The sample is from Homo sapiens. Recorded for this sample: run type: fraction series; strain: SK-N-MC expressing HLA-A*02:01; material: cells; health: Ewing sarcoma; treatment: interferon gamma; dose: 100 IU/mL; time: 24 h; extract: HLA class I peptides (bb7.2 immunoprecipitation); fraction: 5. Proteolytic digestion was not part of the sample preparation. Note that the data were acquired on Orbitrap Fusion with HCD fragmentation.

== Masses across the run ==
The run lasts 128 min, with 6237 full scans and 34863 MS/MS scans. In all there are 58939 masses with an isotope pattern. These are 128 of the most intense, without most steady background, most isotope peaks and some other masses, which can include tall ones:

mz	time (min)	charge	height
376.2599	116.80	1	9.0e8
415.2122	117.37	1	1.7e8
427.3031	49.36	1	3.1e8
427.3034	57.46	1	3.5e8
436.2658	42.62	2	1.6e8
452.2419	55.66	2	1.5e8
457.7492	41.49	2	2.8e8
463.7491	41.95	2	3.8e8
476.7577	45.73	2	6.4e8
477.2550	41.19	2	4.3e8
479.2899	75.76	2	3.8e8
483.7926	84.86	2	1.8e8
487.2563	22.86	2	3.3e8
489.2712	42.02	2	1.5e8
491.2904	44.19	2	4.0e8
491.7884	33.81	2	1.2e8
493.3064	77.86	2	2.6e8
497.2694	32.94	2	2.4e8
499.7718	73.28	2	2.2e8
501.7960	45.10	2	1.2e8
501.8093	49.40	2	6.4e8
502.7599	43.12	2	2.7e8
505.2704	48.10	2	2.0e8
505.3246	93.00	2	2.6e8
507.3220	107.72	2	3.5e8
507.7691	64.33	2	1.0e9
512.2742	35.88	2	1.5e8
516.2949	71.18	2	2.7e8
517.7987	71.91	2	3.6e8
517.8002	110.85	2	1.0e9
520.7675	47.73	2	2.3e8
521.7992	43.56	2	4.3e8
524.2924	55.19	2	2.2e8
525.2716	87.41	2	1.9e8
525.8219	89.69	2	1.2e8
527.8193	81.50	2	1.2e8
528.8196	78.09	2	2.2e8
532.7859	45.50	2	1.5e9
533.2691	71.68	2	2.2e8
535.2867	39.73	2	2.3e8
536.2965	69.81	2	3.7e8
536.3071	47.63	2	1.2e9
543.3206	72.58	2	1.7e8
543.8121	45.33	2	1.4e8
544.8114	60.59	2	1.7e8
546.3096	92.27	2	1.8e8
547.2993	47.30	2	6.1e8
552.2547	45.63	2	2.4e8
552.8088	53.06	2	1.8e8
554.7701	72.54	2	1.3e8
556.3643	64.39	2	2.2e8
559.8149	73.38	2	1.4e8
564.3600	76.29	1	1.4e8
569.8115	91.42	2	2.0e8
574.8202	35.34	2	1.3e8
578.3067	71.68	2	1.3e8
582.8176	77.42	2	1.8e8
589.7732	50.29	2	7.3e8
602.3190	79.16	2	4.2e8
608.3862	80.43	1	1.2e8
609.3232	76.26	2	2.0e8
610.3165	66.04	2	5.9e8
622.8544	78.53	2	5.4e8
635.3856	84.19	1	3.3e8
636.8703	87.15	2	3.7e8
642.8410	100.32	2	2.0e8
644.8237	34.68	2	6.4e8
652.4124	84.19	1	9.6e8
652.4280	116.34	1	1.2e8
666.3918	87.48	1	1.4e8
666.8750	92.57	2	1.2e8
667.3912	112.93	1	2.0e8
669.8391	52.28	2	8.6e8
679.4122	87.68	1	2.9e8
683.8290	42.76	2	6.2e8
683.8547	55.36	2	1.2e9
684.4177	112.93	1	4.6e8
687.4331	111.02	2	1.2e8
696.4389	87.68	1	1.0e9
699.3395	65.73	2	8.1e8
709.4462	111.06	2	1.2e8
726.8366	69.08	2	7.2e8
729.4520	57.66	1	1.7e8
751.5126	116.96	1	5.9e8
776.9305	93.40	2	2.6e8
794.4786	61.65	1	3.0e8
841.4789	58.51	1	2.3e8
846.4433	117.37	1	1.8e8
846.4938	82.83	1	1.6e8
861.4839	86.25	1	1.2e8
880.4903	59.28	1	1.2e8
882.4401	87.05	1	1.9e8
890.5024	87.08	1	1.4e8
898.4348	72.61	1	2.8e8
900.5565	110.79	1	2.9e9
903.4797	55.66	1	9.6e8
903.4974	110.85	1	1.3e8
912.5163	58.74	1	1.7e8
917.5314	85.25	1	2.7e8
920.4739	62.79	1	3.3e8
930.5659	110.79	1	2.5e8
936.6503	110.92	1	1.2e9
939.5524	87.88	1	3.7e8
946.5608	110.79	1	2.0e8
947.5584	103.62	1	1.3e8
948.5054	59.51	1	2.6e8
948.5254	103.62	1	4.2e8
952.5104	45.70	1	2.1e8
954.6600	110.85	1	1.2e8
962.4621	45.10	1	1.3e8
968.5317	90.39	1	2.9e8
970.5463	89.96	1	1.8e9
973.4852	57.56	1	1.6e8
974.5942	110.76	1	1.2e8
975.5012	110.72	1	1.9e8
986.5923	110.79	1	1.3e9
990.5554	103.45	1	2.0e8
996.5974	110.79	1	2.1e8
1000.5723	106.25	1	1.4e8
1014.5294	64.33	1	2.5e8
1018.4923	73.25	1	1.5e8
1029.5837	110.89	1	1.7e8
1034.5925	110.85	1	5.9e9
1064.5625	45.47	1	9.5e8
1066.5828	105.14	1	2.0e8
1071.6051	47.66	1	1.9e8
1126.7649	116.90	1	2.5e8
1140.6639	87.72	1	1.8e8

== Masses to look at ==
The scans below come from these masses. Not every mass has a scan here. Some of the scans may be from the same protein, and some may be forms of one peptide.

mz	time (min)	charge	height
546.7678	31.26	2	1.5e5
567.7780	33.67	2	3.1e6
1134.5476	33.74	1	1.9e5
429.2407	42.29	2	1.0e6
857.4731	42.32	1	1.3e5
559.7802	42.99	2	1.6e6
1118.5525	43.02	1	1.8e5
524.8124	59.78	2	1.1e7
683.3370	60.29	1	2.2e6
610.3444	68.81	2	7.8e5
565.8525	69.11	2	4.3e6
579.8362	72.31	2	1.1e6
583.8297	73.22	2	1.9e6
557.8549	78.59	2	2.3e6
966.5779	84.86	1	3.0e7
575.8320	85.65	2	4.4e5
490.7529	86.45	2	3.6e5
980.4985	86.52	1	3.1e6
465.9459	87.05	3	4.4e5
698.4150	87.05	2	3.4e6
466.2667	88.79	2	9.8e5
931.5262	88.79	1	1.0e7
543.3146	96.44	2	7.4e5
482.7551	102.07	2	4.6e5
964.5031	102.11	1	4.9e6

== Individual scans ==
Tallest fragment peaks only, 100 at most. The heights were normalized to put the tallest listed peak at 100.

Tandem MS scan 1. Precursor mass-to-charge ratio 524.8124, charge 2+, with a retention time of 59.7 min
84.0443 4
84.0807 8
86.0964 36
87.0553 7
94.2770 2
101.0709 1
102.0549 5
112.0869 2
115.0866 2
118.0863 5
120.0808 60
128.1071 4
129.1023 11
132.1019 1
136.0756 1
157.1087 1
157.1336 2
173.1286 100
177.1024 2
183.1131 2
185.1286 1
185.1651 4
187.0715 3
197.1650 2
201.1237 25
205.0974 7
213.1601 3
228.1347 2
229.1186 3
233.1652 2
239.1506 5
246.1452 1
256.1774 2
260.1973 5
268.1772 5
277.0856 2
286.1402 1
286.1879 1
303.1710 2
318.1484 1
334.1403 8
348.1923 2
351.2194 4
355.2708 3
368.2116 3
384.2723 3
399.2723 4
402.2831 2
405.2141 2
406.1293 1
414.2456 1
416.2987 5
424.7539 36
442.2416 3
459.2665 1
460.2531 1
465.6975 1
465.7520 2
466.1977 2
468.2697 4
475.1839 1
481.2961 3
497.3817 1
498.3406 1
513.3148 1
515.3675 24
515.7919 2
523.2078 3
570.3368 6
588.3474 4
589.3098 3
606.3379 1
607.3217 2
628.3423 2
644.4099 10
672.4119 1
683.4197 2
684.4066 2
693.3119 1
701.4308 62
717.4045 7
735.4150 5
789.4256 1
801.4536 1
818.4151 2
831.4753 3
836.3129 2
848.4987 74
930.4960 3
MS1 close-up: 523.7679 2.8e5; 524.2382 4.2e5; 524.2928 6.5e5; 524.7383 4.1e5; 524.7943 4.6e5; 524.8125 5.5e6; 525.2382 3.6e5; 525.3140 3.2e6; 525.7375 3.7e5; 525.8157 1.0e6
Fragment assignments:
imm. E-18: 84.0443
imm. K-17: 84.0807
imm. L/I: 86.0964
imm. E: 102.0549
imm. R-17: 112.0869
imm. F: 120.0808
y(1): 132.1019
a(2): 173.1286
FG-28 internal: 177.1024
b(2)-18: 183.1131
GE internal: 187.0715
b(2): 201.1237
FG internal: 205.0974
EV internal: 229.1186
VR internal: 256.1774
y(2): 260.1973
GEV internal: 286.1402
FGE internal: 334.1403
b(3): 348.1923
y(6)^2+: 351.2194
VRK internal: 384.2723
y(3)-17: 399.2723
b(4): 405.2141
y(3): 416.2987
y(7)^2+: 424.7539
GEVR internal: 442.2416
b(8)^2+: 459.2665
y(8)^2+: 481.2961
y(4)-17: 498.3406
EVRK internal: 513.3148
y(4): 515.3675
y(5): 644.4099
y(6)-18: 683.4197
y(6)-17: 684.4066
y(6): 701.4308
b(7): 789.4256
y(7)-17: 831.4753
y(7): 848.4987
Top hit: SLFGEVRKL [firm, 99%]
From: Trophinin (TRO, Q12816)
Apparently also in the isolation window: KIIGIM(ox)EEV [z=2] - y(1) 118.0863, b(3) 355.2708, y(4) 523.2078, b(6) 672.4119, y(6) 693.3119, b(7) 801.4536, b(8) 930.4960

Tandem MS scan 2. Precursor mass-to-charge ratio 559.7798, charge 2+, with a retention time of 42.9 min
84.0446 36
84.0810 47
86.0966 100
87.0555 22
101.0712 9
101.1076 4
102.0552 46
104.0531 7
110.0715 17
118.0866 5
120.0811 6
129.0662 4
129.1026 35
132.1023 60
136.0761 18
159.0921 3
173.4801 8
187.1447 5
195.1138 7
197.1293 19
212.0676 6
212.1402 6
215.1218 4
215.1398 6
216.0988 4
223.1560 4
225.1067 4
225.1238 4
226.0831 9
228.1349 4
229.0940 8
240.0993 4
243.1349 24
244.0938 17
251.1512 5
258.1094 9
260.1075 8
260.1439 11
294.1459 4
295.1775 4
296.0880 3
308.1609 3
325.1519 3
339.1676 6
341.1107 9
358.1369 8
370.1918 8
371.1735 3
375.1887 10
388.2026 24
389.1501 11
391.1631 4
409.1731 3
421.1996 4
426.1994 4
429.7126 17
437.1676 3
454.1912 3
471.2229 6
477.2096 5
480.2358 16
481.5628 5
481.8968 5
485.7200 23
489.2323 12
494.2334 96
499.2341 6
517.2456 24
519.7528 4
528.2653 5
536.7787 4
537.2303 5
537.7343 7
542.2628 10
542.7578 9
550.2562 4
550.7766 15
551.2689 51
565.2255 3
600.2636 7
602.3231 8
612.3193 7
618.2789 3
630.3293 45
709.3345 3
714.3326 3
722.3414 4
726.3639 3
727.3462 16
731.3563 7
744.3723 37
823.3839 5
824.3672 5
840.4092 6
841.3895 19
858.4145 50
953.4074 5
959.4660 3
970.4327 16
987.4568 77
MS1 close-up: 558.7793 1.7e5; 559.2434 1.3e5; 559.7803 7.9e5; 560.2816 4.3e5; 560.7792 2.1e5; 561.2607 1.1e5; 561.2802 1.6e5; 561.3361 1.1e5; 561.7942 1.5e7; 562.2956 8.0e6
Fragment assignments:
imm. E-18: 84.0446
imm. K-17: 84.0810
imm. L/I: 86.0966
imm. N: 87.0555
imm. Q: 101.0712
a(1): 101.1076
imm. E: 102.0552
imm. M: 104.0531
y(1): 132.1023
NE-28 internal: 216.0988
NE-18 internal: 226.0831
LN internal: 228.1349
NN internal: 229.0940
QE-18 internal: 240.0993
y(2)-18: 243.1349
NE internal: 244.0938
QE internal: 258.1094
MQ internal: 260.1075
b(2): 260.1439
NNE internal: 358.1369
b(3)-18: 370.1918
b(3)-17: 371.1735
y(3): 375.1887
b(3): 388.2026
MQE internal: 389.1501
b(7)-17^2+: 421.1996
b(7)^2+: 429.7126
y(4)-18: 471.2229
b(8)-17^2+: 485.7200
y(4): 489.2323
b(8)^2+: 494.2334
b(4)-18: 499.2341
b(4): 517.2456
precursor-18^2+: 550.7766
precursor-17^2+: 551.2689
b(5)-18: 612.3193
b(5): 630.3293
y(6)-17: 714.3326
b(6)-18: 726.3639
b(6)-17: 727.3462
y(6): 731.3563
b(6): 744.3723
b(7)-18: 840.4092
b(7)-17: 841.3895
b(7): 858.4145
a(8): 959.4660
b(8)-17: 970.4327
b(8): 987.4568
Top hit: KMQELNNEI [firm, 99%]
From: Anillin (ANLN, Q9NQW6)

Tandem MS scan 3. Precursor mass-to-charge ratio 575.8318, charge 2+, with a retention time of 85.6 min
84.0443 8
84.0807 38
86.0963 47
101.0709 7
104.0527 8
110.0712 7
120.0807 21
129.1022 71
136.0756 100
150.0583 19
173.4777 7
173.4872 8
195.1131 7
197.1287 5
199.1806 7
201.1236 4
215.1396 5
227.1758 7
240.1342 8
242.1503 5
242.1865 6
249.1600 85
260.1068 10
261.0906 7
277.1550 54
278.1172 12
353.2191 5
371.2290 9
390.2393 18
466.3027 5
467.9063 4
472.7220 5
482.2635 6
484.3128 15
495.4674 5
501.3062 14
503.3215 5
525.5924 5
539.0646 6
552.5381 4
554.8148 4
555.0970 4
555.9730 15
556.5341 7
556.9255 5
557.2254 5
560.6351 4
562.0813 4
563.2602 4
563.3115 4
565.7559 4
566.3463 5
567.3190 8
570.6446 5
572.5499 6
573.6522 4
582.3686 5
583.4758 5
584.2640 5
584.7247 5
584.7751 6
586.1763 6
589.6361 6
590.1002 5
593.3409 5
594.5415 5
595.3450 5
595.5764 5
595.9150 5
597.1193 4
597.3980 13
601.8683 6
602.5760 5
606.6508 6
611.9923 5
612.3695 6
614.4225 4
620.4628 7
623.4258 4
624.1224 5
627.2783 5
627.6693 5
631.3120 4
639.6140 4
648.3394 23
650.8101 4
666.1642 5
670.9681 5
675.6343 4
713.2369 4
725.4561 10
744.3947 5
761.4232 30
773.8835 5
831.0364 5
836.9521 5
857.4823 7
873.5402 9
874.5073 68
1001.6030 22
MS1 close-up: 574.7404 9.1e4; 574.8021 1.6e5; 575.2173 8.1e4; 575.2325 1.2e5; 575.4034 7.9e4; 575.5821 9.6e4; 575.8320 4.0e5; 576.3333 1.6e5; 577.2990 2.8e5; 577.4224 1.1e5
Fragment assignments:
imm. E-18: 84.0443
imm. K-17: 84.0807
imm. L/I: 86.0963
imm. Q: 101.0709
imm. M: 104.0527
imm. Y: 136.0756
y(1): 150.0583
LL-28 internal: 199.1806
LL internal: 227.1758
LQ internal: 242.1503
LK internal: 242.1865
a(2): 249.1600
y(2)-18: 260.1068
y(2)-17: 261.0906
b(2): 277.1550
y(2): 278.1172
LKE-18 internal: 353.2191
LKE internal: 371.2290
b(3): 390.2393
LLKE internal: 484.3128
b(8)^2+: 501.3062
b(4): 503.3215
precursor-17^2+: 567.3190
y(5)-17: 631.3120
y(5): 648.3394
y(6)-17: 744.3947
y(6): 761.4232
y(7)-17: 857.4823
b(7): 873.5402
y(7): 874.5073
b(8): 1001.6030
Top hit: YLLLKELQM [firm, 98%]
From: T cell receptor alpha variable 1-2 (TRAV1-2, A0A0B4J238)

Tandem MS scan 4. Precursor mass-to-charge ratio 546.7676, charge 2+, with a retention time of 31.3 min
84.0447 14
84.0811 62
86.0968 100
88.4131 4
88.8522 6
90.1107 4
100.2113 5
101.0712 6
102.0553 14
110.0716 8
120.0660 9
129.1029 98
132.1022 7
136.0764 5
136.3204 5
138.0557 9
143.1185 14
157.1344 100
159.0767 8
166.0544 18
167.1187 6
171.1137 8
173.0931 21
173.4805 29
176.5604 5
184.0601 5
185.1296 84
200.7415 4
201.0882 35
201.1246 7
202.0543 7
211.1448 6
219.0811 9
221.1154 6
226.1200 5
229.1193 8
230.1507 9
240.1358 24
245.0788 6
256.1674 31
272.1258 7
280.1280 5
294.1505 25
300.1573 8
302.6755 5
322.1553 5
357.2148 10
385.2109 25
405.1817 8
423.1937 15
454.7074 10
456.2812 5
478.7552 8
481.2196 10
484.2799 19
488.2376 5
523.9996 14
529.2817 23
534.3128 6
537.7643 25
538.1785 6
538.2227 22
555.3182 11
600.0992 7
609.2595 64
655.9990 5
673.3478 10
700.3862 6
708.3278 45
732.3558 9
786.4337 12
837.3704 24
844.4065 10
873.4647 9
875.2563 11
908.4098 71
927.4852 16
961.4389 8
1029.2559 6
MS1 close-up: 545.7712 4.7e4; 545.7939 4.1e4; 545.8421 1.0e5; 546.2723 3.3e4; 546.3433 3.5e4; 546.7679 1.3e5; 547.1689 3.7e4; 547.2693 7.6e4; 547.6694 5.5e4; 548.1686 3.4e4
Fragment assignments:
imm. E-18: 84.0447
imm. K-17: 84.0811
imm. L/I: 86.0968
imm. E: 102.0553
VA-28 internal: 143.1185
a(2): 157.1344
y(1): 166.0544
b(2)-18: 167.1187
VA internal: 171.1137
AE-28 internal: 173.0931
b(2): 185.1296
AE internal: 201.0882
EV-28 internal: 201.1246
EV internal: 229.1193
y(2)-64: 230.1507
DE internal: 245.0788
b(3): 256.1674
y(2): 294.1505
AEV internal: 300.1573
a(4): 357.2148
b(4): 385.2109
y(3)-18: 405.1817
y(3): 423.1937
y(8)^2+: 454.7074
b(5): 484.2799
precursor-18^2+: 537.7643
y(4): 538.2227
b(6): 555.3182
y(5): 609.2595
y(6): 708.3278
y(7): 837.3704
y(8)-64: 844.4065
y(8): 908.4098
b(9): 927.4852
Top hit: ALAEVADEKM(ox) [firm, 99%]
From: Condensin complex subunit 2 (NCAPH, Q15003)

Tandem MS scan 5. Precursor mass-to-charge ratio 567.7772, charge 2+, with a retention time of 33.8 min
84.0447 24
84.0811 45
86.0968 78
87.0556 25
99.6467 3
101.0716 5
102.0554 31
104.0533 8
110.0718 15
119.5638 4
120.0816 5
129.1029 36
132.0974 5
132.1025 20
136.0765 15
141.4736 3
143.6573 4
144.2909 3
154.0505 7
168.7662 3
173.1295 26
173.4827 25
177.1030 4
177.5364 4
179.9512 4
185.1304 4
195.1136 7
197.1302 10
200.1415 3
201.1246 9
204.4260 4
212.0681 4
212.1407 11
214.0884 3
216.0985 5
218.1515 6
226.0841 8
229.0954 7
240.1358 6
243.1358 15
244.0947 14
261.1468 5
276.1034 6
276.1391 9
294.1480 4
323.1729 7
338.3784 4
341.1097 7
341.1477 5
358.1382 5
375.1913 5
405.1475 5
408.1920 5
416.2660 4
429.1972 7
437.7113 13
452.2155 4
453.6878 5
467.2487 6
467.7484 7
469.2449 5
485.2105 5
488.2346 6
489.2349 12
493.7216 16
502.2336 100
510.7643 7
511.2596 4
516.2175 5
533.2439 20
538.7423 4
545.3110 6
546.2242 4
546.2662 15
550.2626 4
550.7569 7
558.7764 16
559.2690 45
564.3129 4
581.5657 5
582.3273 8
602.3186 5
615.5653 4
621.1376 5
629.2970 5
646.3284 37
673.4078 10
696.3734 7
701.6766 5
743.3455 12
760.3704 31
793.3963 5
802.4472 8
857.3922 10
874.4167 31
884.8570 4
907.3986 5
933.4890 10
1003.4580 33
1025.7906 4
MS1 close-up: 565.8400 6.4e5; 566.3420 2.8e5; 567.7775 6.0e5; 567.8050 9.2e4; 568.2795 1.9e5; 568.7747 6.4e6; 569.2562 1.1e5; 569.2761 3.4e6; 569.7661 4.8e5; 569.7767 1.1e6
Against scan 2, this peptide measures about 15.99 Da heavier. The peaks in common include scan 2's y(1), y(3) and y(4). Moved by the same mass: scan 2's b(2) to 276.1391, b(4) to 533.2439, b(5) to 646.3284, b(6) to 760.3704, b(7) to 874.4167.
Fragment assignments:
imm. E-18: 84.0447
imm. K-17: 84.0811
imm. L/I: 86.0968
imm. N: 87.0556
imm. Q: 101.0716
imm. E: 102.0554
imm. M: 104.0533
y(1): 132.1025
b(2)-64: 212.1407
NE-28 internal: 216.0985
NE-18 internal: 226.0841
NN internal: 229.0954
y(2)-18: 243.1358
NE internal: 244.0947
y(2): 261.1468
M(ox)Q internal: 276.1034
b(2): 276.1391
NNE internal: 358.1382
y(3): 375.1913
M(ox)QE internal: 405.1475
b(7)-17^2+: 429.1972
b(7)^2+: 437.7113
b(4)-64: 469.2449
y(4): 489.2349
b(8)-17^2+: 493.7216
b(8)^2+: 502.2336
b(4)-17: 516.2175
b(4): 533.2439
precursor-18^2+: 558.7764
precursor-17^2+: 559.2690
b(5)-64: 582.3273
y(5): 602.3186
b(5)-17: 629.2970
b(5): 646.3284
b(6)-64: 696.3734
b(6)-17: 743.3455
b(6): 760.3704
b(7)-17: 857.3922
b(7): 874.4167
b(8): 1003.4580
Top hit: KM(ox)QELNNEI [firm, 99%]
From: Anillin (ANLN, Q9NQW6)

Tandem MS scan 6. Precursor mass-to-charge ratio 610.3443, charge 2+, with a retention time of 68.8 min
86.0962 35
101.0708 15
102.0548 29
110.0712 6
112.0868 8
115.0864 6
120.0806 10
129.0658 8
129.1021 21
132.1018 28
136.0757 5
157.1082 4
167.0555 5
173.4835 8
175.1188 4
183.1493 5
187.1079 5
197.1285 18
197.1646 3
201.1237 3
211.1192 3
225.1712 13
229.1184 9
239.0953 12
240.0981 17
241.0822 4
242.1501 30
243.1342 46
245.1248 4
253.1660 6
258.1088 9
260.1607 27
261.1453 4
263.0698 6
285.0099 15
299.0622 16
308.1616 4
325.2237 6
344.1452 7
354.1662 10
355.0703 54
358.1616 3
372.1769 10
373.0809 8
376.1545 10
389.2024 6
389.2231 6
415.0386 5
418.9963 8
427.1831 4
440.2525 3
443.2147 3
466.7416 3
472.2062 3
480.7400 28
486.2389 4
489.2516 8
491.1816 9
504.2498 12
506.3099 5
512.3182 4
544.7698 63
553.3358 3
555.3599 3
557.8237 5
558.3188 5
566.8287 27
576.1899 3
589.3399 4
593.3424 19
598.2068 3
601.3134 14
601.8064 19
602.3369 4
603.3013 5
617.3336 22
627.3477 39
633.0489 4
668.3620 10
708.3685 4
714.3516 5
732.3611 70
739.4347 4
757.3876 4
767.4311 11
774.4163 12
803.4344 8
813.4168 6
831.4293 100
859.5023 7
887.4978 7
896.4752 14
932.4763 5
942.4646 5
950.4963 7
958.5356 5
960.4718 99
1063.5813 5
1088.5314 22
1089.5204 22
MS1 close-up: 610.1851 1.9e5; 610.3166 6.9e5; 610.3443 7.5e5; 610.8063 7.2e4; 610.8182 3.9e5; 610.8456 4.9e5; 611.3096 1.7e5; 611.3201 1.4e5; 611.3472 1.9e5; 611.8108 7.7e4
Fragment assignments:
imm. L/I: 86.0962
imm. E: 102.0548
imm. R-17: 112.0868
imm. F: 120.0806
y(2)-17: 245.1248
b(2)-17: 253.1660
y(8)-18^2+: 466.7416
b(4): 512.3182
b(9)^2+: 557.8237
y(5): 593.3424
b(5): 627.3477
y(6): 708.3685
b(6)-17: 757.3876
b(6): 774.4163
a(7): 859.5023
b(7): 887.4978
y(8): 950.4963
b(8): 958.5356
y(9): 1063.5813
Top hit: RLIEDFLARS [good, 90%]
From: Trafficking protein particle complex subunit 3 (TRAPPC3, O43617)
Apparently also in the isolation window: KLM(ox)DLDVEQL [z=2] - y(1) 132.1018, y(2) 260.1607, y(3) 389.2024, b(3) 389.2231, b(4) 504.2498, y(5) 603.3013, b(5) 617.3336, b(6) 732.3611, b(7) 831.4293, b(8) 960.4718, b(9) 1088.5314

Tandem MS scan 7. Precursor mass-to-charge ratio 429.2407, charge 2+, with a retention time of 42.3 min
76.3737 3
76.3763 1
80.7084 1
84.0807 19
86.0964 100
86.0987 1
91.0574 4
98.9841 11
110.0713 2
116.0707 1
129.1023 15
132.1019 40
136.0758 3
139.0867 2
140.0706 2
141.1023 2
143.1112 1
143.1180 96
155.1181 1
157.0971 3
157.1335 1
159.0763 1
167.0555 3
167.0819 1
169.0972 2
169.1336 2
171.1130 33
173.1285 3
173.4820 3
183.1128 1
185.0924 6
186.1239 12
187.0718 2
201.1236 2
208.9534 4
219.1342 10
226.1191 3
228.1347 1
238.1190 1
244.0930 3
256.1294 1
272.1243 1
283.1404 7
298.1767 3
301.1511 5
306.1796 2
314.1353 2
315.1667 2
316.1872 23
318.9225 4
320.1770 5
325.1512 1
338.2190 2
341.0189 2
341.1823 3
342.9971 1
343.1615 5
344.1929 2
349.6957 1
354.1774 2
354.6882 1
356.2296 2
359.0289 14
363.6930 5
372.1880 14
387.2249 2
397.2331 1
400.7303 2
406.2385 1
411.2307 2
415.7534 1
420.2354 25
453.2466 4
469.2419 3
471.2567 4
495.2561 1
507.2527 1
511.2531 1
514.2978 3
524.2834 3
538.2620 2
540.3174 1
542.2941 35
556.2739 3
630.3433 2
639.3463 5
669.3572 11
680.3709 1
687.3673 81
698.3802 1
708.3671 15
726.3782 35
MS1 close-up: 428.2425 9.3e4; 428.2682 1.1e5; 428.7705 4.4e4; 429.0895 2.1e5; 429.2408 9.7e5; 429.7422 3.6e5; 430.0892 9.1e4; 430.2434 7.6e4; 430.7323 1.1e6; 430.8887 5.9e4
Fragment assignments:
imm. K-17: 84.0807
imm. L/I: 86.0964
y(1): 132.1019
AP-28 internal: 141.1023
a(2): 143.1180
PS-28 internal: 157.0971
DA-28 internal: 159.0763
PS-18 internal: 167.0819
AP internal: 169.0972
b(2): 171.1130
PS internal: 185.0924
GK internal: 186.1239
DA internal: 187.0718
y(2)-18: 201.1236
y(2): 219.1342
b(3): 228.1347
APS-18 internal: 238.1190
APS internal: 256.1294
y(3)-18: 298.1767
GKD internal: 301.1511
KDA internal: 315.1667
y(3): 316.1872
b(7)^2+: 320.1770
b(4)-18: 338.2190
b(8)-18^2+: 354.6882
b(4): 356.2296
b(8)^2+: 363.6930
GKDA internal: 372.1880
y(4): 387.2249
y(8)^2+: 400.7303
precursor-18^2+: 420.2354
b(5)-18: 453.2466
b(5): 471.2567
a(6): 514.2978
b(6)-18: 524.2834
b(6): 542.2941
y(6): 630.3433
b(7): 639.3463
y(7)-18: 669.3572
y(7): 687.3673
a(8): 698.3802
b(8)-18: 708.3671
b(8): 726.3782
Top hit: GLGKDAPSL [firm, 99%]
From: Condensin complex subunit 2 (NCAPH, Q15003)

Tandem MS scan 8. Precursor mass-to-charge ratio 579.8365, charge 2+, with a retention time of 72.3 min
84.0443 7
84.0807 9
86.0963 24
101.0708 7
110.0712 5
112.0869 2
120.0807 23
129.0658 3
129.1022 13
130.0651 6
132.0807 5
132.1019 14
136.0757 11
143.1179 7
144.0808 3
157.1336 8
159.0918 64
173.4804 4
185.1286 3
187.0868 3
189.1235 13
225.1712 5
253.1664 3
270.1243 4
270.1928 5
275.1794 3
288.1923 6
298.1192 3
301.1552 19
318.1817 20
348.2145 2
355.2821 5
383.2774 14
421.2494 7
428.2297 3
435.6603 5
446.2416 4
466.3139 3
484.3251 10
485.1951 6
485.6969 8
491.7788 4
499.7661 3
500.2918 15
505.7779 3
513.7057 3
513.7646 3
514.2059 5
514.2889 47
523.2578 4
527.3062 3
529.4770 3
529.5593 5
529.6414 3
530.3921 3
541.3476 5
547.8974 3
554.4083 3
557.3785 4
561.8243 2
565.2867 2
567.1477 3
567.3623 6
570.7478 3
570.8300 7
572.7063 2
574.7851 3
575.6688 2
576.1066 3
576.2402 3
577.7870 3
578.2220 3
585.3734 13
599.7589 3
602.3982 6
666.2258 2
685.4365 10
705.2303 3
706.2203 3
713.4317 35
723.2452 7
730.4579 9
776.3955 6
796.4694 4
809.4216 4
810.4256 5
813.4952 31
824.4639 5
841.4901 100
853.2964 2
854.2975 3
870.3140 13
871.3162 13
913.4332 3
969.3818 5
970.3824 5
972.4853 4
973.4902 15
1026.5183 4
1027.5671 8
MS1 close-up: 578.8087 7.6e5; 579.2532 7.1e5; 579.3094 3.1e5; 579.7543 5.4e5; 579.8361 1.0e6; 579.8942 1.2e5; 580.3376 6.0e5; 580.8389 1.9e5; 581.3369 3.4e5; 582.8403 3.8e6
Fragment assignments:
imm. Q-17: 84.0443
imm. L/I: 86.0963
imm. Q: 101.0708
imm. R-17: 112.0869
y(1): 132.1019
imm. W: 159.0918
b(2)-17: 253.1664
b(2): 270.1928
y(2): 318.1817
b(6)-18^2+: 348.2145
a(3): 355.2821
b(3): 383.2774
b(7)^2+: 421.2494
y(3)-18: 428.2297
y(3): 446.2416
b(4)-18: 466.3139
b(4): 484.3251
b(8)-17^2+: 505.7779
b(8)^2+: 514.2889
a(5): 557.3785
b(5)-18: 567.3623
precursor-18^2+: 570.8300
b(5): 585.3734
a(6): 685.4365
b(6): 713.4317
y(6): 776.3955
a(7): 813.4952
b(7)-17: 824.4639
b(7): 841.4901
b(8): 1027.5671
Top hit: RLITTQQWL [firm, 99%]
From: ATP synthase F(0) complex subunit a (MT-ATP6, P00846)

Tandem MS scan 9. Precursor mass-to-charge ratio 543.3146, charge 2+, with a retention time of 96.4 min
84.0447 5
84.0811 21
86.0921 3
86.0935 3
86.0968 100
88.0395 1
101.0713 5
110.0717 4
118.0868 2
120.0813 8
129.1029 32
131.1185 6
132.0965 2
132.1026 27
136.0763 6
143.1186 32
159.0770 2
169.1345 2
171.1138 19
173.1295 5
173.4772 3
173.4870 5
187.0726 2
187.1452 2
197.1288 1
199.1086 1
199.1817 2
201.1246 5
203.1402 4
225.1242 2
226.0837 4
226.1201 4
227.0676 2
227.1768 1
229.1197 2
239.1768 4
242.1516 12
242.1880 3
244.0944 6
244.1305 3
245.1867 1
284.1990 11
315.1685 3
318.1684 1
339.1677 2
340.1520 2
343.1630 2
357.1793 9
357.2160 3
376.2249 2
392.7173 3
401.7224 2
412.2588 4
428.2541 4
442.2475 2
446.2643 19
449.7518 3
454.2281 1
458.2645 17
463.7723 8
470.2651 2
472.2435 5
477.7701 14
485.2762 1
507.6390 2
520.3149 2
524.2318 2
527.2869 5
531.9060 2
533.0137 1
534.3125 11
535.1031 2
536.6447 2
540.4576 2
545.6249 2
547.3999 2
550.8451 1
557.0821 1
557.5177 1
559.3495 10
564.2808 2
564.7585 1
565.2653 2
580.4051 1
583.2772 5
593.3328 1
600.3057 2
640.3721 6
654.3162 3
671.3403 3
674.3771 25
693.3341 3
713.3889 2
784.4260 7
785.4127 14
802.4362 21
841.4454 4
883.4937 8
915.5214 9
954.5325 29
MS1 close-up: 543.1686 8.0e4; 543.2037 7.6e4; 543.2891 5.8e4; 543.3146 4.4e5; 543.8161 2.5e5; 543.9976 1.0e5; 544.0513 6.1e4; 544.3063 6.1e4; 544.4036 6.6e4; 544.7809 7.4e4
Fragment assignments:
imm. Q-17: 84.0447
imm. K-17: 84.0811
imm. L/I: 86.0968
imm. D: 88.0395
imm. Q: 101.0713
y(1): 132.1026
a(2): 143.1186
DA-28 internal: 159.0770
b(2): 171.1138
DA internal: 187.0726
LL-28 internal: 199.1817
DI-28 internal: 201.1246
y(2): 203.1402
LL internal: 227.1768
DI internal: 229.1197
LQ internal: 242.1516
IK internal: 242.1880
QD internal: 244.0944
KD internal: 244.1305
b(3): 284.1990
KDA internal: 315.1685
y(3): 318.1684
LQD internal: 357.1793
DIK internal: 357.2160
b(7)-17^2+: 376.2249
y(7)-18^2+: 392.7173
y(7)^2+: 401.7224
b(4): 412.2588
y(4)-18: 428.2541
b(8)^2+: 442.2475
y(4): 446.2643
y(8)-17^2+: 449.7518
y(8)^2+: 458.2645
LLQD internal: 470.2651
DIKD internal: 472.2435
b(9)^2+: 477.7701
QDIK internal: 485.2762
b(5): 527.2869
precursor-18^2+: 534.3125
y(5): 559.3495
b(6): 640.3721
y(6): 674.3771
y(7)-18: 784.4260
y(7)-17: 785.4127
y(7): 802.4362
b(8): 883.4937
y(8): 915.5214
b(9): 954.5325
Top hit: GLLQDIKDAL [firm, 99%]
From: E3 ubiquitin-protein ligase TRIM11 (TRIM11, Q96F44)

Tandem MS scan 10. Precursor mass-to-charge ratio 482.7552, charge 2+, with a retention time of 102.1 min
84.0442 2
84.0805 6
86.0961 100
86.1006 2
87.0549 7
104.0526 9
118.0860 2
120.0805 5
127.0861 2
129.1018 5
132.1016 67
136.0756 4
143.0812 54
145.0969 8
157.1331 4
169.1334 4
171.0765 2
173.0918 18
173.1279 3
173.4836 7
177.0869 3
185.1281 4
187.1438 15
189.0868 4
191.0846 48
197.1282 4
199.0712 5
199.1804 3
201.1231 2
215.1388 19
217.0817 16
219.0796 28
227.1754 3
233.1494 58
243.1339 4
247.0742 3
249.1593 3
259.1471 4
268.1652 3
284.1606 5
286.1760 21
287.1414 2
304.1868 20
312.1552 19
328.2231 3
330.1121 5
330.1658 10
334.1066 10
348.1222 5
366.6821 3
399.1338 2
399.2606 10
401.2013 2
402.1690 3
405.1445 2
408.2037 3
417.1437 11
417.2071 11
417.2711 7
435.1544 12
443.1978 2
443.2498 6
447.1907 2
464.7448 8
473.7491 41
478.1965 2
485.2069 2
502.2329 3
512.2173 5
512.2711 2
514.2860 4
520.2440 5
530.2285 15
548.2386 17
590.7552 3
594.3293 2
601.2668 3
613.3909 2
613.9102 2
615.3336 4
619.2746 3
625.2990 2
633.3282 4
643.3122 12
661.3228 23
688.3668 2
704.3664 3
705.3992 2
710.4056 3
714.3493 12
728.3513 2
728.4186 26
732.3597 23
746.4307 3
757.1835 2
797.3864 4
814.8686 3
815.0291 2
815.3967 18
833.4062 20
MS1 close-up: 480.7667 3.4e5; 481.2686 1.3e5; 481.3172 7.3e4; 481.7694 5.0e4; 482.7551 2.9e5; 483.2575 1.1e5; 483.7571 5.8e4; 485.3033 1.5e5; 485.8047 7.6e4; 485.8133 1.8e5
Fragment assignments:
imm. L/I: 86.0961
imm. M: 104.0526
y(1): 132.1016
AT-28 internal: 145.0969
LA-28 internal: 157.1331
AT internal: 173.0918
LA internal: 185.1281
DT-28 internal: 189.0868
a(2): 191.0846
DT-18 internal: 199.0712
LL-28 internal: 199.1804
y(2)-18: 215.1388
DT internal: 217.0817
b(2): 219.0796
LL internal: 227.1754
y(2): 233.1494
MD internal: 247.0742
y(3)-18: 286.1760
y(3): 304.1868
DTL-18 internal: 312.1552
TLL internal: 328.2231
MDT-18 internal: 330.1121
DTL internal: 330.1658
b(3): 334.1066
MDT internal: 348.1222
y(4)-18: 399.2606
b(4)-18: 417.1437
y(4): 417.2711
b(4): 435.1544
DTLL internal: 443.2498
precursor-18^2+: 473.7491
a(5): 520.2440
b(5)-18: 530.2285
b(5): 548.2386
y(6)-18: 613.3909
a(6): 633.3282
b(6)-18: 643.3122
b(6): 661.3228
a(7): 704.3664
b(7)-18: 714.3493
y(7)-18: 728.4186
b(7): 732.3597
y(7): 746.4307
b(8)-18: 815.3967
b(8): 833.4062
Top hit: SMDTLLATL [firm, 99%]
From: Copper transport protein ATOX1 (ATOX1, O00244)

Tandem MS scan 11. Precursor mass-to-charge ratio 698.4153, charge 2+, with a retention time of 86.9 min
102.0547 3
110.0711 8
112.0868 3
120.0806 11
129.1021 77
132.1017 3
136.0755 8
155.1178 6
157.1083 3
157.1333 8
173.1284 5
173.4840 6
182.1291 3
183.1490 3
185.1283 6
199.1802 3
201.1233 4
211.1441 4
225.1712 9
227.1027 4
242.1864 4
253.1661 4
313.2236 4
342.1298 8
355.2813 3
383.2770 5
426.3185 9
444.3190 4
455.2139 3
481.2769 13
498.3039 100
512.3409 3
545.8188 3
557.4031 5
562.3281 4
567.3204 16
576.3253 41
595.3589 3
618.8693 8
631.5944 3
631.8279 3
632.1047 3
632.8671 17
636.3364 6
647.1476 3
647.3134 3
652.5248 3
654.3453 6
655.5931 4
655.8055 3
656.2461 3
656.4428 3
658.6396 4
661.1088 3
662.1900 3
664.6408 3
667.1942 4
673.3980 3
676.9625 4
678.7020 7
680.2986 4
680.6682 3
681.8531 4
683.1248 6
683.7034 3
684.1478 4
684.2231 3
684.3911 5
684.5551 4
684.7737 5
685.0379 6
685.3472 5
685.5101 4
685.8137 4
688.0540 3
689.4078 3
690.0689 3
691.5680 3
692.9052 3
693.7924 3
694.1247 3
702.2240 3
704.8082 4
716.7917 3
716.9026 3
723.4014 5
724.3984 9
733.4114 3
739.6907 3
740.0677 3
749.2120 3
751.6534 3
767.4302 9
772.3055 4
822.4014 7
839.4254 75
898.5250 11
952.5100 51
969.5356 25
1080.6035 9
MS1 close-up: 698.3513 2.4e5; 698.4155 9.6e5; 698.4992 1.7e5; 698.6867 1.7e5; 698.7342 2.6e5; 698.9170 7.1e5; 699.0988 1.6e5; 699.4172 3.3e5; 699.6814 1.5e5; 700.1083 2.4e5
Fragment assignments:
imm. E: 102.0547
imm. R-17: 112.0868
y(1): 132.1017
AL-28 internal: 157.1333
AL internal: 185.1283
PE internal: 227.1027
LK internal: 242.1864
b(2)-17: 253.1661
LKA internal: 313.2236
DPE internal: 342.1298
a(3): 355.2813
b(3): 383.2770
y(4): 444.3190
IDPE internal: 455.2139
b(4)-17: 481.2769
b(4): 498.3039
y(5): 557.4031
b(10)-18^2+: 567.3204
b(10)^2+: 576.3253
b(5): 595.3589
b(11)^2+: 632.8671
PEDLKA internal: 654.3453
precursor-18^2+: 689.4078
b(6): 724.3984
b(7)-17: 822.4014
b(7): 839.4254
y(8): 898.5250
b(8): 952.5100
b(9): 1080.6035
Top hit: RIIDPEDLKALL [firm, 99%]
From: Bromodomain adjacent to zinc finger domain protein 2B (BAZ2B, Q9UIF8)

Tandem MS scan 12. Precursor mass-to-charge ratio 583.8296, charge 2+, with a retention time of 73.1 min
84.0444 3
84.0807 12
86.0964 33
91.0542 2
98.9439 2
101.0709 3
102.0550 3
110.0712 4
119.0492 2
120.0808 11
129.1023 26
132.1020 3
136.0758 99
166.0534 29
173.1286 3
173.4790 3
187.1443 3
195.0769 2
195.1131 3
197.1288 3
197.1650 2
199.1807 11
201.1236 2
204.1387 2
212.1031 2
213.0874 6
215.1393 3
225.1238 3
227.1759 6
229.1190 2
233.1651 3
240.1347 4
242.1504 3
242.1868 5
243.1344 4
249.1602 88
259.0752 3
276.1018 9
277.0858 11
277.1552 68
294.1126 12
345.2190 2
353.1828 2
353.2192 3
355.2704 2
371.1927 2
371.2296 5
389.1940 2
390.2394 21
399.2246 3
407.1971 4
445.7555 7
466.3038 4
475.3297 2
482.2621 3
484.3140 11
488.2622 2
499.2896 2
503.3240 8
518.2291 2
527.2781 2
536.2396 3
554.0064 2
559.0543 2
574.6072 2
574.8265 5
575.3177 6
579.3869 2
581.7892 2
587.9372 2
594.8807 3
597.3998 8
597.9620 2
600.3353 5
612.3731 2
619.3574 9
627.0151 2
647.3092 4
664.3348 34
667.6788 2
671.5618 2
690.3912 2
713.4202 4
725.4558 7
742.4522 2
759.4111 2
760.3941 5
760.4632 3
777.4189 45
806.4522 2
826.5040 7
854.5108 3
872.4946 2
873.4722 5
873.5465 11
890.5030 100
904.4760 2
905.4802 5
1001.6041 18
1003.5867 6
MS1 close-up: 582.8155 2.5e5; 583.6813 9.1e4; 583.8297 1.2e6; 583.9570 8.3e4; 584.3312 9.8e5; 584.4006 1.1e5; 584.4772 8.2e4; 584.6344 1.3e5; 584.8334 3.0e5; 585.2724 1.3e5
Against scan 3, this peptide measures about 16.00 Da heavier. The peaks in common include that scan's b(2), b(3), b(4), b(7) and b(8). Shifted by that mass: that scan's y(1) to 166.0534, y(2) to 294.1126, y(5) to 664.3348, y(6) to 777.4189, y(7) to 890.5030.
Fragment assignments:
imm. E-18: 84.0444
imm. K-17: 84.0807
imm. L/I: 86.0964
imm. Q: 101.0709
imm. E: 102.0550
imm. Y: 136.0758
y(1): 166.0534
LL-28 internal: 199.1807
EL-28 internal: 215.1393
EL-18 internal: 225.1238
LL internal: 227.1759
LQ internal: 242.1504
LK internal: 242.1868
EL internal: 243.1344
a(2): 249.1602
y(2)-18: 276.1018
y(2)-17: 277.0858
b(2): 277.1552
y(2): 294.1126
ELQ-18 internal: 353.1828
LKE-18 internal: 353.2192
LLK internal: 355.2704
ELQ internal: 371.1927
LKE internal: 371.2296
b(3): 390.2394
y(3): 407.1971
y(7)^2+: 445.7555
a(4): 475.3297
LLKE internal: 484.3140
KELQ internal: 499.2896
b(4): 503.3240
y(4)-18: 518.2291
y(4): 536.2396
precursor-18^2+: 574.8265
precursor-17^2+: 575.3177
y(5)-64: 600.3353
y(5)-17: 647.3092
y(5): 664.3348
y(6)-64: 713.4202
b(6)-18: 742.4522
y(6)-18: 759.4111
y(6)-17: 760.3941
b(6): 760.4632
y(6): 777.4189
y(7)-64: 826.5040
y(7)-18: 872.4946
y(7)-17: 873.4722
b(7): 873.5465
y(7): 890.5030
b(8): 1001.6041
y(8): 1003.5867
Top hit: YLLLKELQM(ox) [firm, 99%]
From: T cell receptor alpha variable 1-2 (TRAV1-2, A0A0B4J238)

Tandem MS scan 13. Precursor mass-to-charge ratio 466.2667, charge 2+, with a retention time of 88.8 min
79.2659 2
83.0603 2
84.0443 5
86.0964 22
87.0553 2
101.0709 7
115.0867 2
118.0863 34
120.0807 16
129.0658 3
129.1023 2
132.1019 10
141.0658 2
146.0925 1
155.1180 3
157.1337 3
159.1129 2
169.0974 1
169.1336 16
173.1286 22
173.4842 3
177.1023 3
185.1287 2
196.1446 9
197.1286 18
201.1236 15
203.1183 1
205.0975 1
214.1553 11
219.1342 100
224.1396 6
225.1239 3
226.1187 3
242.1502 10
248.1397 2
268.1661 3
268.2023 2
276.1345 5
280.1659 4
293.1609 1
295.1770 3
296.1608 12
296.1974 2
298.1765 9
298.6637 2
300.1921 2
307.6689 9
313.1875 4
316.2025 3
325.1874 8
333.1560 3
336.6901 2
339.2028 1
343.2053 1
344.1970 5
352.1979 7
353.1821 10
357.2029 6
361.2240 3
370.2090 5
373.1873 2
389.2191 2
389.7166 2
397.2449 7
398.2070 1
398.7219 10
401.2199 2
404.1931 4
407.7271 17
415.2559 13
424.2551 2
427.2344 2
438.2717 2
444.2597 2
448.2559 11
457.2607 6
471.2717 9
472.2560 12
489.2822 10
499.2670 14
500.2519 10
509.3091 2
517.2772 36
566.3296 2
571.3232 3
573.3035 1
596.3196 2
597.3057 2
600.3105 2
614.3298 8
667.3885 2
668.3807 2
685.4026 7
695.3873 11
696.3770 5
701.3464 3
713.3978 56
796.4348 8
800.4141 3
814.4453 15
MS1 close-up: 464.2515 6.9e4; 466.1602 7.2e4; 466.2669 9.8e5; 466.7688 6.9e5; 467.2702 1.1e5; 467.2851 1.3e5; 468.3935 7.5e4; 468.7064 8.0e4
Fragment assignments:
imm. Q-17: 84.0443
imm. L/I: 86.0964
a(1): 101.0709
y(1): 118.0863
imm. F: 120.0807
AG internal: 129.0658
LA-28 internal: 157.1337
PV-28 internal: 169.1336
GF-28 internal: 177.1023
LA internal: 185.1287
PV internal: 197.1286
y(2)-18: 201.1236
GF internal: 205.0975
a(2): 214.1553
y(2): 219.1342
b(2)-18: 224.1396
b(2)-17: 225.1239
b(2): 242.1502
AGF internal: 276.1345
PVT-18 internal: 280.1659
b(3)-18: 295.1770
b(3)-17: 296.1608
PVT internal: 298.1765
y(3)-18: 300.1921
b(3): 313.1875
FPV internal: 344.1970
b(4)-18: 352.1979
b(4)-17: 353.1821
b(4): 370.2090
AGFP internal: 373.1873
LAGF internal: 389.2191
y(4)-18: 397.2449
GFPV internal: 401.2199
y(4): 415.2559
precursor-18^2+: 457.2607
a(5): 489.2822
b(5)-18: 499.2670
b(5)-17: 500.2519
b(5): 517.2772
b(6)-18: 596.3196
b(6)-17: 597.3057
b(6): 614.3298
a(7): 685.4026
b(7)-18: 695.3873
b(7)-17: 696.3770
b(7): 713.3978
b(8)-18: 796.4348
b(8): 814.4453
Top hit: QLAGFPVTV [firm, 99%]
From: Signal transducing adapter molecule 2 (STAM2, O75886)

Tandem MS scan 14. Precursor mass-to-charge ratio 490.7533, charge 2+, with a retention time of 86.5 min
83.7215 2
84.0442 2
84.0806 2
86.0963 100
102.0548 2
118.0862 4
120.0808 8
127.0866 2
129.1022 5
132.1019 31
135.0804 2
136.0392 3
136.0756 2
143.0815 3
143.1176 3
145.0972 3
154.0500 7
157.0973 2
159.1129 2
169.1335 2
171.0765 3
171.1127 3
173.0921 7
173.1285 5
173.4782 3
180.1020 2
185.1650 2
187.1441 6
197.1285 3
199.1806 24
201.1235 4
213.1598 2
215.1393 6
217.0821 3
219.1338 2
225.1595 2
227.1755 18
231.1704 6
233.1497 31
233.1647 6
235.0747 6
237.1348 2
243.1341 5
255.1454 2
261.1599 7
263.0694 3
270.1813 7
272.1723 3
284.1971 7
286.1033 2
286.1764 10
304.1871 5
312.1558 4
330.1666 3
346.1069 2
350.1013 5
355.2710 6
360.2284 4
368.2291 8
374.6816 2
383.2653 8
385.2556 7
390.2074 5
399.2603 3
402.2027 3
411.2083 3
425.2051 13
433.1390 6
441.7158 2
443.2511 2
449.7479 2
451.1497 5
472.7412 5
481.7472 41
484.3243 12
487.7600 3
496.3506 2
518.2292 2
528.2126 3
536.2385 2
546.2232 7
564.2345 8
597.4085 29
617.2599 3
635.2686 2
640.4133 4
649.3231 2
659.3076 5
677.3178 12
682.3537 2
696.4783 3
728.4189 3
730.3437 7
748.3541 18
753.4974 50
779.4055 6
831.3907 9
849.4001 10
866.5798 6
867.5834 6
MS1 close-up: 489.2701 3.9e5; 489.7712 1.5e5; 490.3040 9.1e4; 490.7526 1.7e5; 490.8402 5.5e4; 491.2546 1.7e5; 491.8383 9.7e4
Against scan 10, the neutral mass is about 16.00 Da heavier. Shared peaks include that scan's y(1), y(2) and y(3). Moved by the same mass: scan 10's b(2) to 235.0747, b(3) to 350.1013, b(4) to 451.1497, b(5) to 564.2345, b(6) to 677.3178.
Fragment assignments:
imm. L/I: 86.0963
y(1): 132.1019
AT-28 internal: 145.0972
b(2)-64: 171.0765
AT internal: 173.0921
y(2)-18: 215.1393
DT internal: 217.0821
y(2): 233.1497
b(2): 235.0747
M(ox)D internal: 263.0694
b(3)-64: 286.1033
y(3)-18: 286.1764
y(3): 304.1871
DTL-18 internal: 312.1558
DTL internal: 330.1666
b(3): 350.1013
y(4)-18: 399.2603
b(4)-18: 433.1390
DTLL internal: 443.2511
b(4): 451.1497
precursor-18^2+: 481.7472
a(5): 536.2385
b(5)-18: 546.2232
b(5): 564.2345
a(6): 649.3231
b(6)-18: 659.3076
b(6): 677.3178
y(7)-18: 728.4189
b(7)-18: 730.3437
b(7): 748.3541
b(8)-18: 831.3907
b(8): 849.4001
Top hit: SM(ox)DTLLATL [firm, 99%]
From: Copper transport protein ATOX1 (ATOX1, O00244)
Apparently also in the isolation window: ILGVLVPRL [z=2] - b(2) 227.1755, b(3) 284.1971, b(4) 383.2653, y(3) 385.2556, y(4) 484.3243, b(5) 496.3506, y(5) 597.4085, y(6) 696.4783, y(7) 753.4974, y(8) 866.5798

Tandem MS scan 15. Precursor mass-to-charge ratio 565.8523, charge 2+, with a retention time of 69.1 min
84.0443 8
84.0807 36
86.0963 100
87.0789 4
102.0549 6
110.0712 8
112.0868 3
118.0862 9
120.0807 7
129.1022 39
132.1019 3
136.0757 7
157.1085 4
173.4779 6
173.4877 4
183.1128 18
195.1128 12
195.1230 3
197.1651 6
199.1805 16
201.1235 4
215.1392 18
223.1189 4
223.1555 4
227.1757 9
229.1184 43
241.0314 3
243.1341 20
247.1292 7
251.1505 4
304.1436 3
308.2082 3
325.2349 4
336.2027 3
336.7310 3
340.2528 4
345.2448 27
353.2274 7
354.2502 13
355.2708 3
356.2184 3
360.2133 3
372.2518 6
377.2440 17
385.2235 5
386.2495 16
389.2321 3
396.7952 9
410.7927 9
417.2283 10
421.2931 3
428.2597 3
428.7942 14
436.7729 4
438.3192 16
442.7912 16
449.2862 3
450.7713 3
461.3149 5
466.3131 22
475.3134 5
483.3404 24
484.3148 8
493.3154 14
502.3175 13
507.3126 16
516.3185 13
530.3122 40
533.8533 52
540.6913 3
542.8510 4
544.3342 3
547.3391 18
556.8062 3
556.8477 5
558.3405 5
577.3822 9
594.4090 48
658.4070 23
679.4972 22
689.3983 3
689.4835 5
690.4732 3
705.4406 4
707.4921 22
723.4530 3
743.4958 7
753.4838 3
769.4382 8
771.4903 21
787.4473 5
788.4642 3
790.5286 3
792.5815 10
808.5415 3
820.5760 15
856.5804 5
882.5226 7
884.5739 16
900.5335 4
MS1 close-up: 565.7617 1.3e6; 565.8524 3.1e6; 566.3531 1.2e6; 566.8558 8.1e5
Fragment assignments:
imm. E-18: 84.0443
imm. K-17: 84.0807
imm. L/I: 86.0963
imm. E: 102.0549
imm. R-17: 112.0868
y(1): 118.0862
y(2)-18: 229.1184
y(2): 247.1292
b(2): 304.1436
b(3)-64: 353.2274
LIK internal: 355.2708
LLE internal: 356.2184
y(3): 360.2133
b(6)-18^2+: 377.2440
b(6)^2+: 386.2495
a(3): 389.2321
b(3): 417.2283
b(7)^2+: 442.7912
b(4)-64: 466.3131
KLLE internal: 484.3148
a(4): 502.3175
b(8)^2+: 507.3126
b(4): 530.3122
precursor-64^2+: 533.8533
precursor-18^2+: 556.8477
b(5)-64: 594.4090
b(5): 658.4070
b(6)-64: 707.4921
a(6): 743.4958
b(6)-18: 753.4838
b(6): 771.4903
b(7)-64: 820.5760
a(7): 856.5804
b(7): 884.5739
Top hit: RM(ox)LIKLLEV [firm, 99%]
From: Spectrin beta chain, non-erythrocytic 1 (SPTBN1, Q01082) (or a close relative)

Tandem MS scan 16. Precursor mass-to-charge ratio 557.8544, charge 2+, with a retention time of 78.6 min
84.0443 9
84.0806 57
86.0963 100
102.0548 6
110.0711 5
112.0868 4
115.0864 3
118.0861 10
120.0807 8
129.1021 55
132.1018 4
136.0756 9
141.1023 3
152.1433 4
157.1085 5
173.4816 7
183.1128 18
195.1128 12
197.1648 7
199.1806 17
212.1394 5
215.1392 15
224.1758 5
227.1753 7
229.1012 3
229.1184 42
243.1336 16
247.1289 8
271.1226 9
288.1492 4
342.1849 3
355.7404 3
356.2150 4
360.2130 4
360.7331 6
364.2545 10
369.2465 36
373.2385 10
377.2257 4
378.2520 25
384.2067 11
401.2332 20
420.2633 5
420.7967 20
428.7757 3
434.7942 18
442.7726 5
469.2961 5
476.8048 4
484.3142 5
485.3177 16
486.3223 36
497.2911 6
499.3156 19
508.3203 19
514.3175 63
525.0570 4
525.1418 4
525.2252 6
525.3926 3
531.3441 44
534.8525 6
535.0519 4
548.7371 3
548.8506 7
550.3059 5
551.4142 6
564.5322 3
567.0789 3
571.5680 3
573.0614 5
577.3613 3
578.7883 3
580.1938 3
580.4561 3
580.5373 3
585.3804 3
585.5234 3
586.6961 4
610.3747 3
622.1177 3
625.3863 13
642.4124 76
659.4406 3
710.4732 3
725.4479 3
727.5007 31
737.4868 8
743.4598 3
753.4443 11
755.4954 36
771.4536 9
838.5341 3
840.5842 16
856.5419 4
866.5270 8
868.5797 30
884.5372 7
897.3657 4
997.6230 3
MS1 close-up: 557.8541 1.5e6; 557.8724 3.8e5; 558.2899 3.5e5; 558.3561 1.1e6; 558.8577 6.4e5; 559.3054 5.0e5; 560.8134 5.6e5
Relative to scan 15, the neutral mass is about 16.00 Da lighter. The peaks in common include scan 15's y(1), y(2) and y(3). Shifted by that mass: that scan's b(2) to 288.1492, b(3) to 401.2332, b(4) to 514.3175, b(5) to 642.4124, b(6) to 755.4954.
Fragment assignments:
imm. E-18: 84.0443
imm. K-17: 84.0806
imm. L/I: 86.0963
imm. E: 102.0548
imm. R-17: 112.0868
y(1): 118.0861
LI-28 internal: 199.1806
LE-28 internal: 215.1392
LI internal: 227.1753
y(2)-18: 229.1184
LE internal: 243.1336
y(2): 247.1289
b(2)-17: 271.1226
b(2): 288.1492
y(3): 360.2130
b(6)-18^2+: 369.2465
a(3): 373.2385
b(6)^2+: 378.2520
b(3)-17: 384.2067
b(3): 401.2332
b(7)^2+: 434.7942
KLLE internal: 484.3142
a(4): 486.3223
b(4)-17: 497.2911
b(8)^2+: 499.3156
b(4): 514.3175
precursor-18^2+: 548.8506
b(5)-17: 625.3863
b(5): 642.4124
a(6): 727.5007
b(6)-18: 737.4868
b(6): 755.4954
a(7): 840.5842
b(7): 868.5797
b(8): 997.6230
Top hit: RMLIKLLEV [firm, 99%]
From: Spectrin beta chain, non-erythrocytic 1 (SPTBN1, Q01082) (or a close relative)

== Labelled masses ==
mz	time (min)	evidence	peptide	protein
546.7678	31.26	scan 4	ALAEVADEKM(ox)	NCAPH
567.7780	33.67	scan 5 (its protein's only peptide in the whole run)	KM(ox)QELNNEI	ANLN (rests on one peptide)
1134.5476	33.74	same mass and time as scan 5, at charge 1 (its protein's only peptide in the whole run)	KM(ox)QELNNEI	ANLN (rests on one peptide)
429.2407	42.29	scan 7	GLGKDAPSL	NCAPH
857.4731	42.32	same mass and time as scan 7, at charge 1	GLGKDAPSL	NCAPH
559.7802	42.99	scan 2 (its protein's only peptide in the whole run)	KMQELNNEI	ANLN (rests on one peptide)
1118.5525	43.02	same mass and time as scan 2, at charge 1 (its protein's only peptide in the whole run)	KMQELNNEI	ANLN (rests on one peptide)
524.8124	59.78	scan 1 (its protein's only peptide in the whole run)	SLFGEVRKL	TRO (rests on one peptide)
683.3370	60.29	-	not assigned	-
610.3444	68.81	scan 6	RLIEDFLARS	TRAPPC3
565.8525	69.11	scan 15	RM(ox)LIKLLEV	SPTBN1 (or a close relative)
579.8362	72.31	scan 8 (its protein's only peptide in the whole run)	RLITTQQWL	MT-ATP6 (rests on one peptide)
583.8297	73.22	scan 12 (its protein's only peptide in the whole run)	YLLLKELQM(ox)	TRAV1-2 (rests on one peptide)
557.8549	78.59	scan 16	RMLIKLLEV	SPTBN1 (or a close relative)
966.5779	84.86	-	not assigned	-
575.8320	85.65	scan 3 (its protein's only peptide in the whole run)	YLLLKELQM	TRAV1-2 (rests on one peptide)
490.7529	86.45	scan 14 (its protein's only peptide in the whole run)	SM(ox)DTLLATL	ATOX1 (rests on one peptide)
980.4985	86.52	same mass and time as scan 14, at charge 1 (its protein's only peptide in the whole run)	SM(ox)DTLLATL	ATOX1 (rests on one peptide)
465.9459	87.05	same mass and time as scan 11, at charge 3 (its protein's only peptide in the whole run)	RIIDPEDLKALL	BAZ2B (rests on one peptide)
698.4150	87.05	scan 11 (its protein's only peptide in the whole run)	RIIDPEDLKALL	BAZ2B (rests on one peptide)
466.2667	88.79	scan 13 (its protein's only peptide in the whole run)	QLAGFPVTV	STAM2 (rests on one peptide)
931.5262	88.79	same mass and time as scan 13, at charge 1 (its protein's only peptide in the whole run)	QLAGFPVTV	STAM2 (rests on one peptide)
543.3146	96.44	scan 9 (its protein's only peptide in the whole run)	GLLQDIKDAL	TRIM11 (rests on one peptide)
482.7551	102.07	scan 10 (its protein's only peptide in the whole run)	SMDTLLATL	ATOX1 (rests on one peptide)
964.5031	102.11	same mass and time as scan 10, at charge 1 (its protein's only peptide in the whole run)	SMDTLLATL	ATOX1 (rests on one peptide)

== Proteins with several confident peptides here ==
- Scans 4 and 7: 2 peptides of Condensin complex subunit 2 (NCAPH, Q15003). These scans cover residues 182-190 and 677-686 of its 741 residues.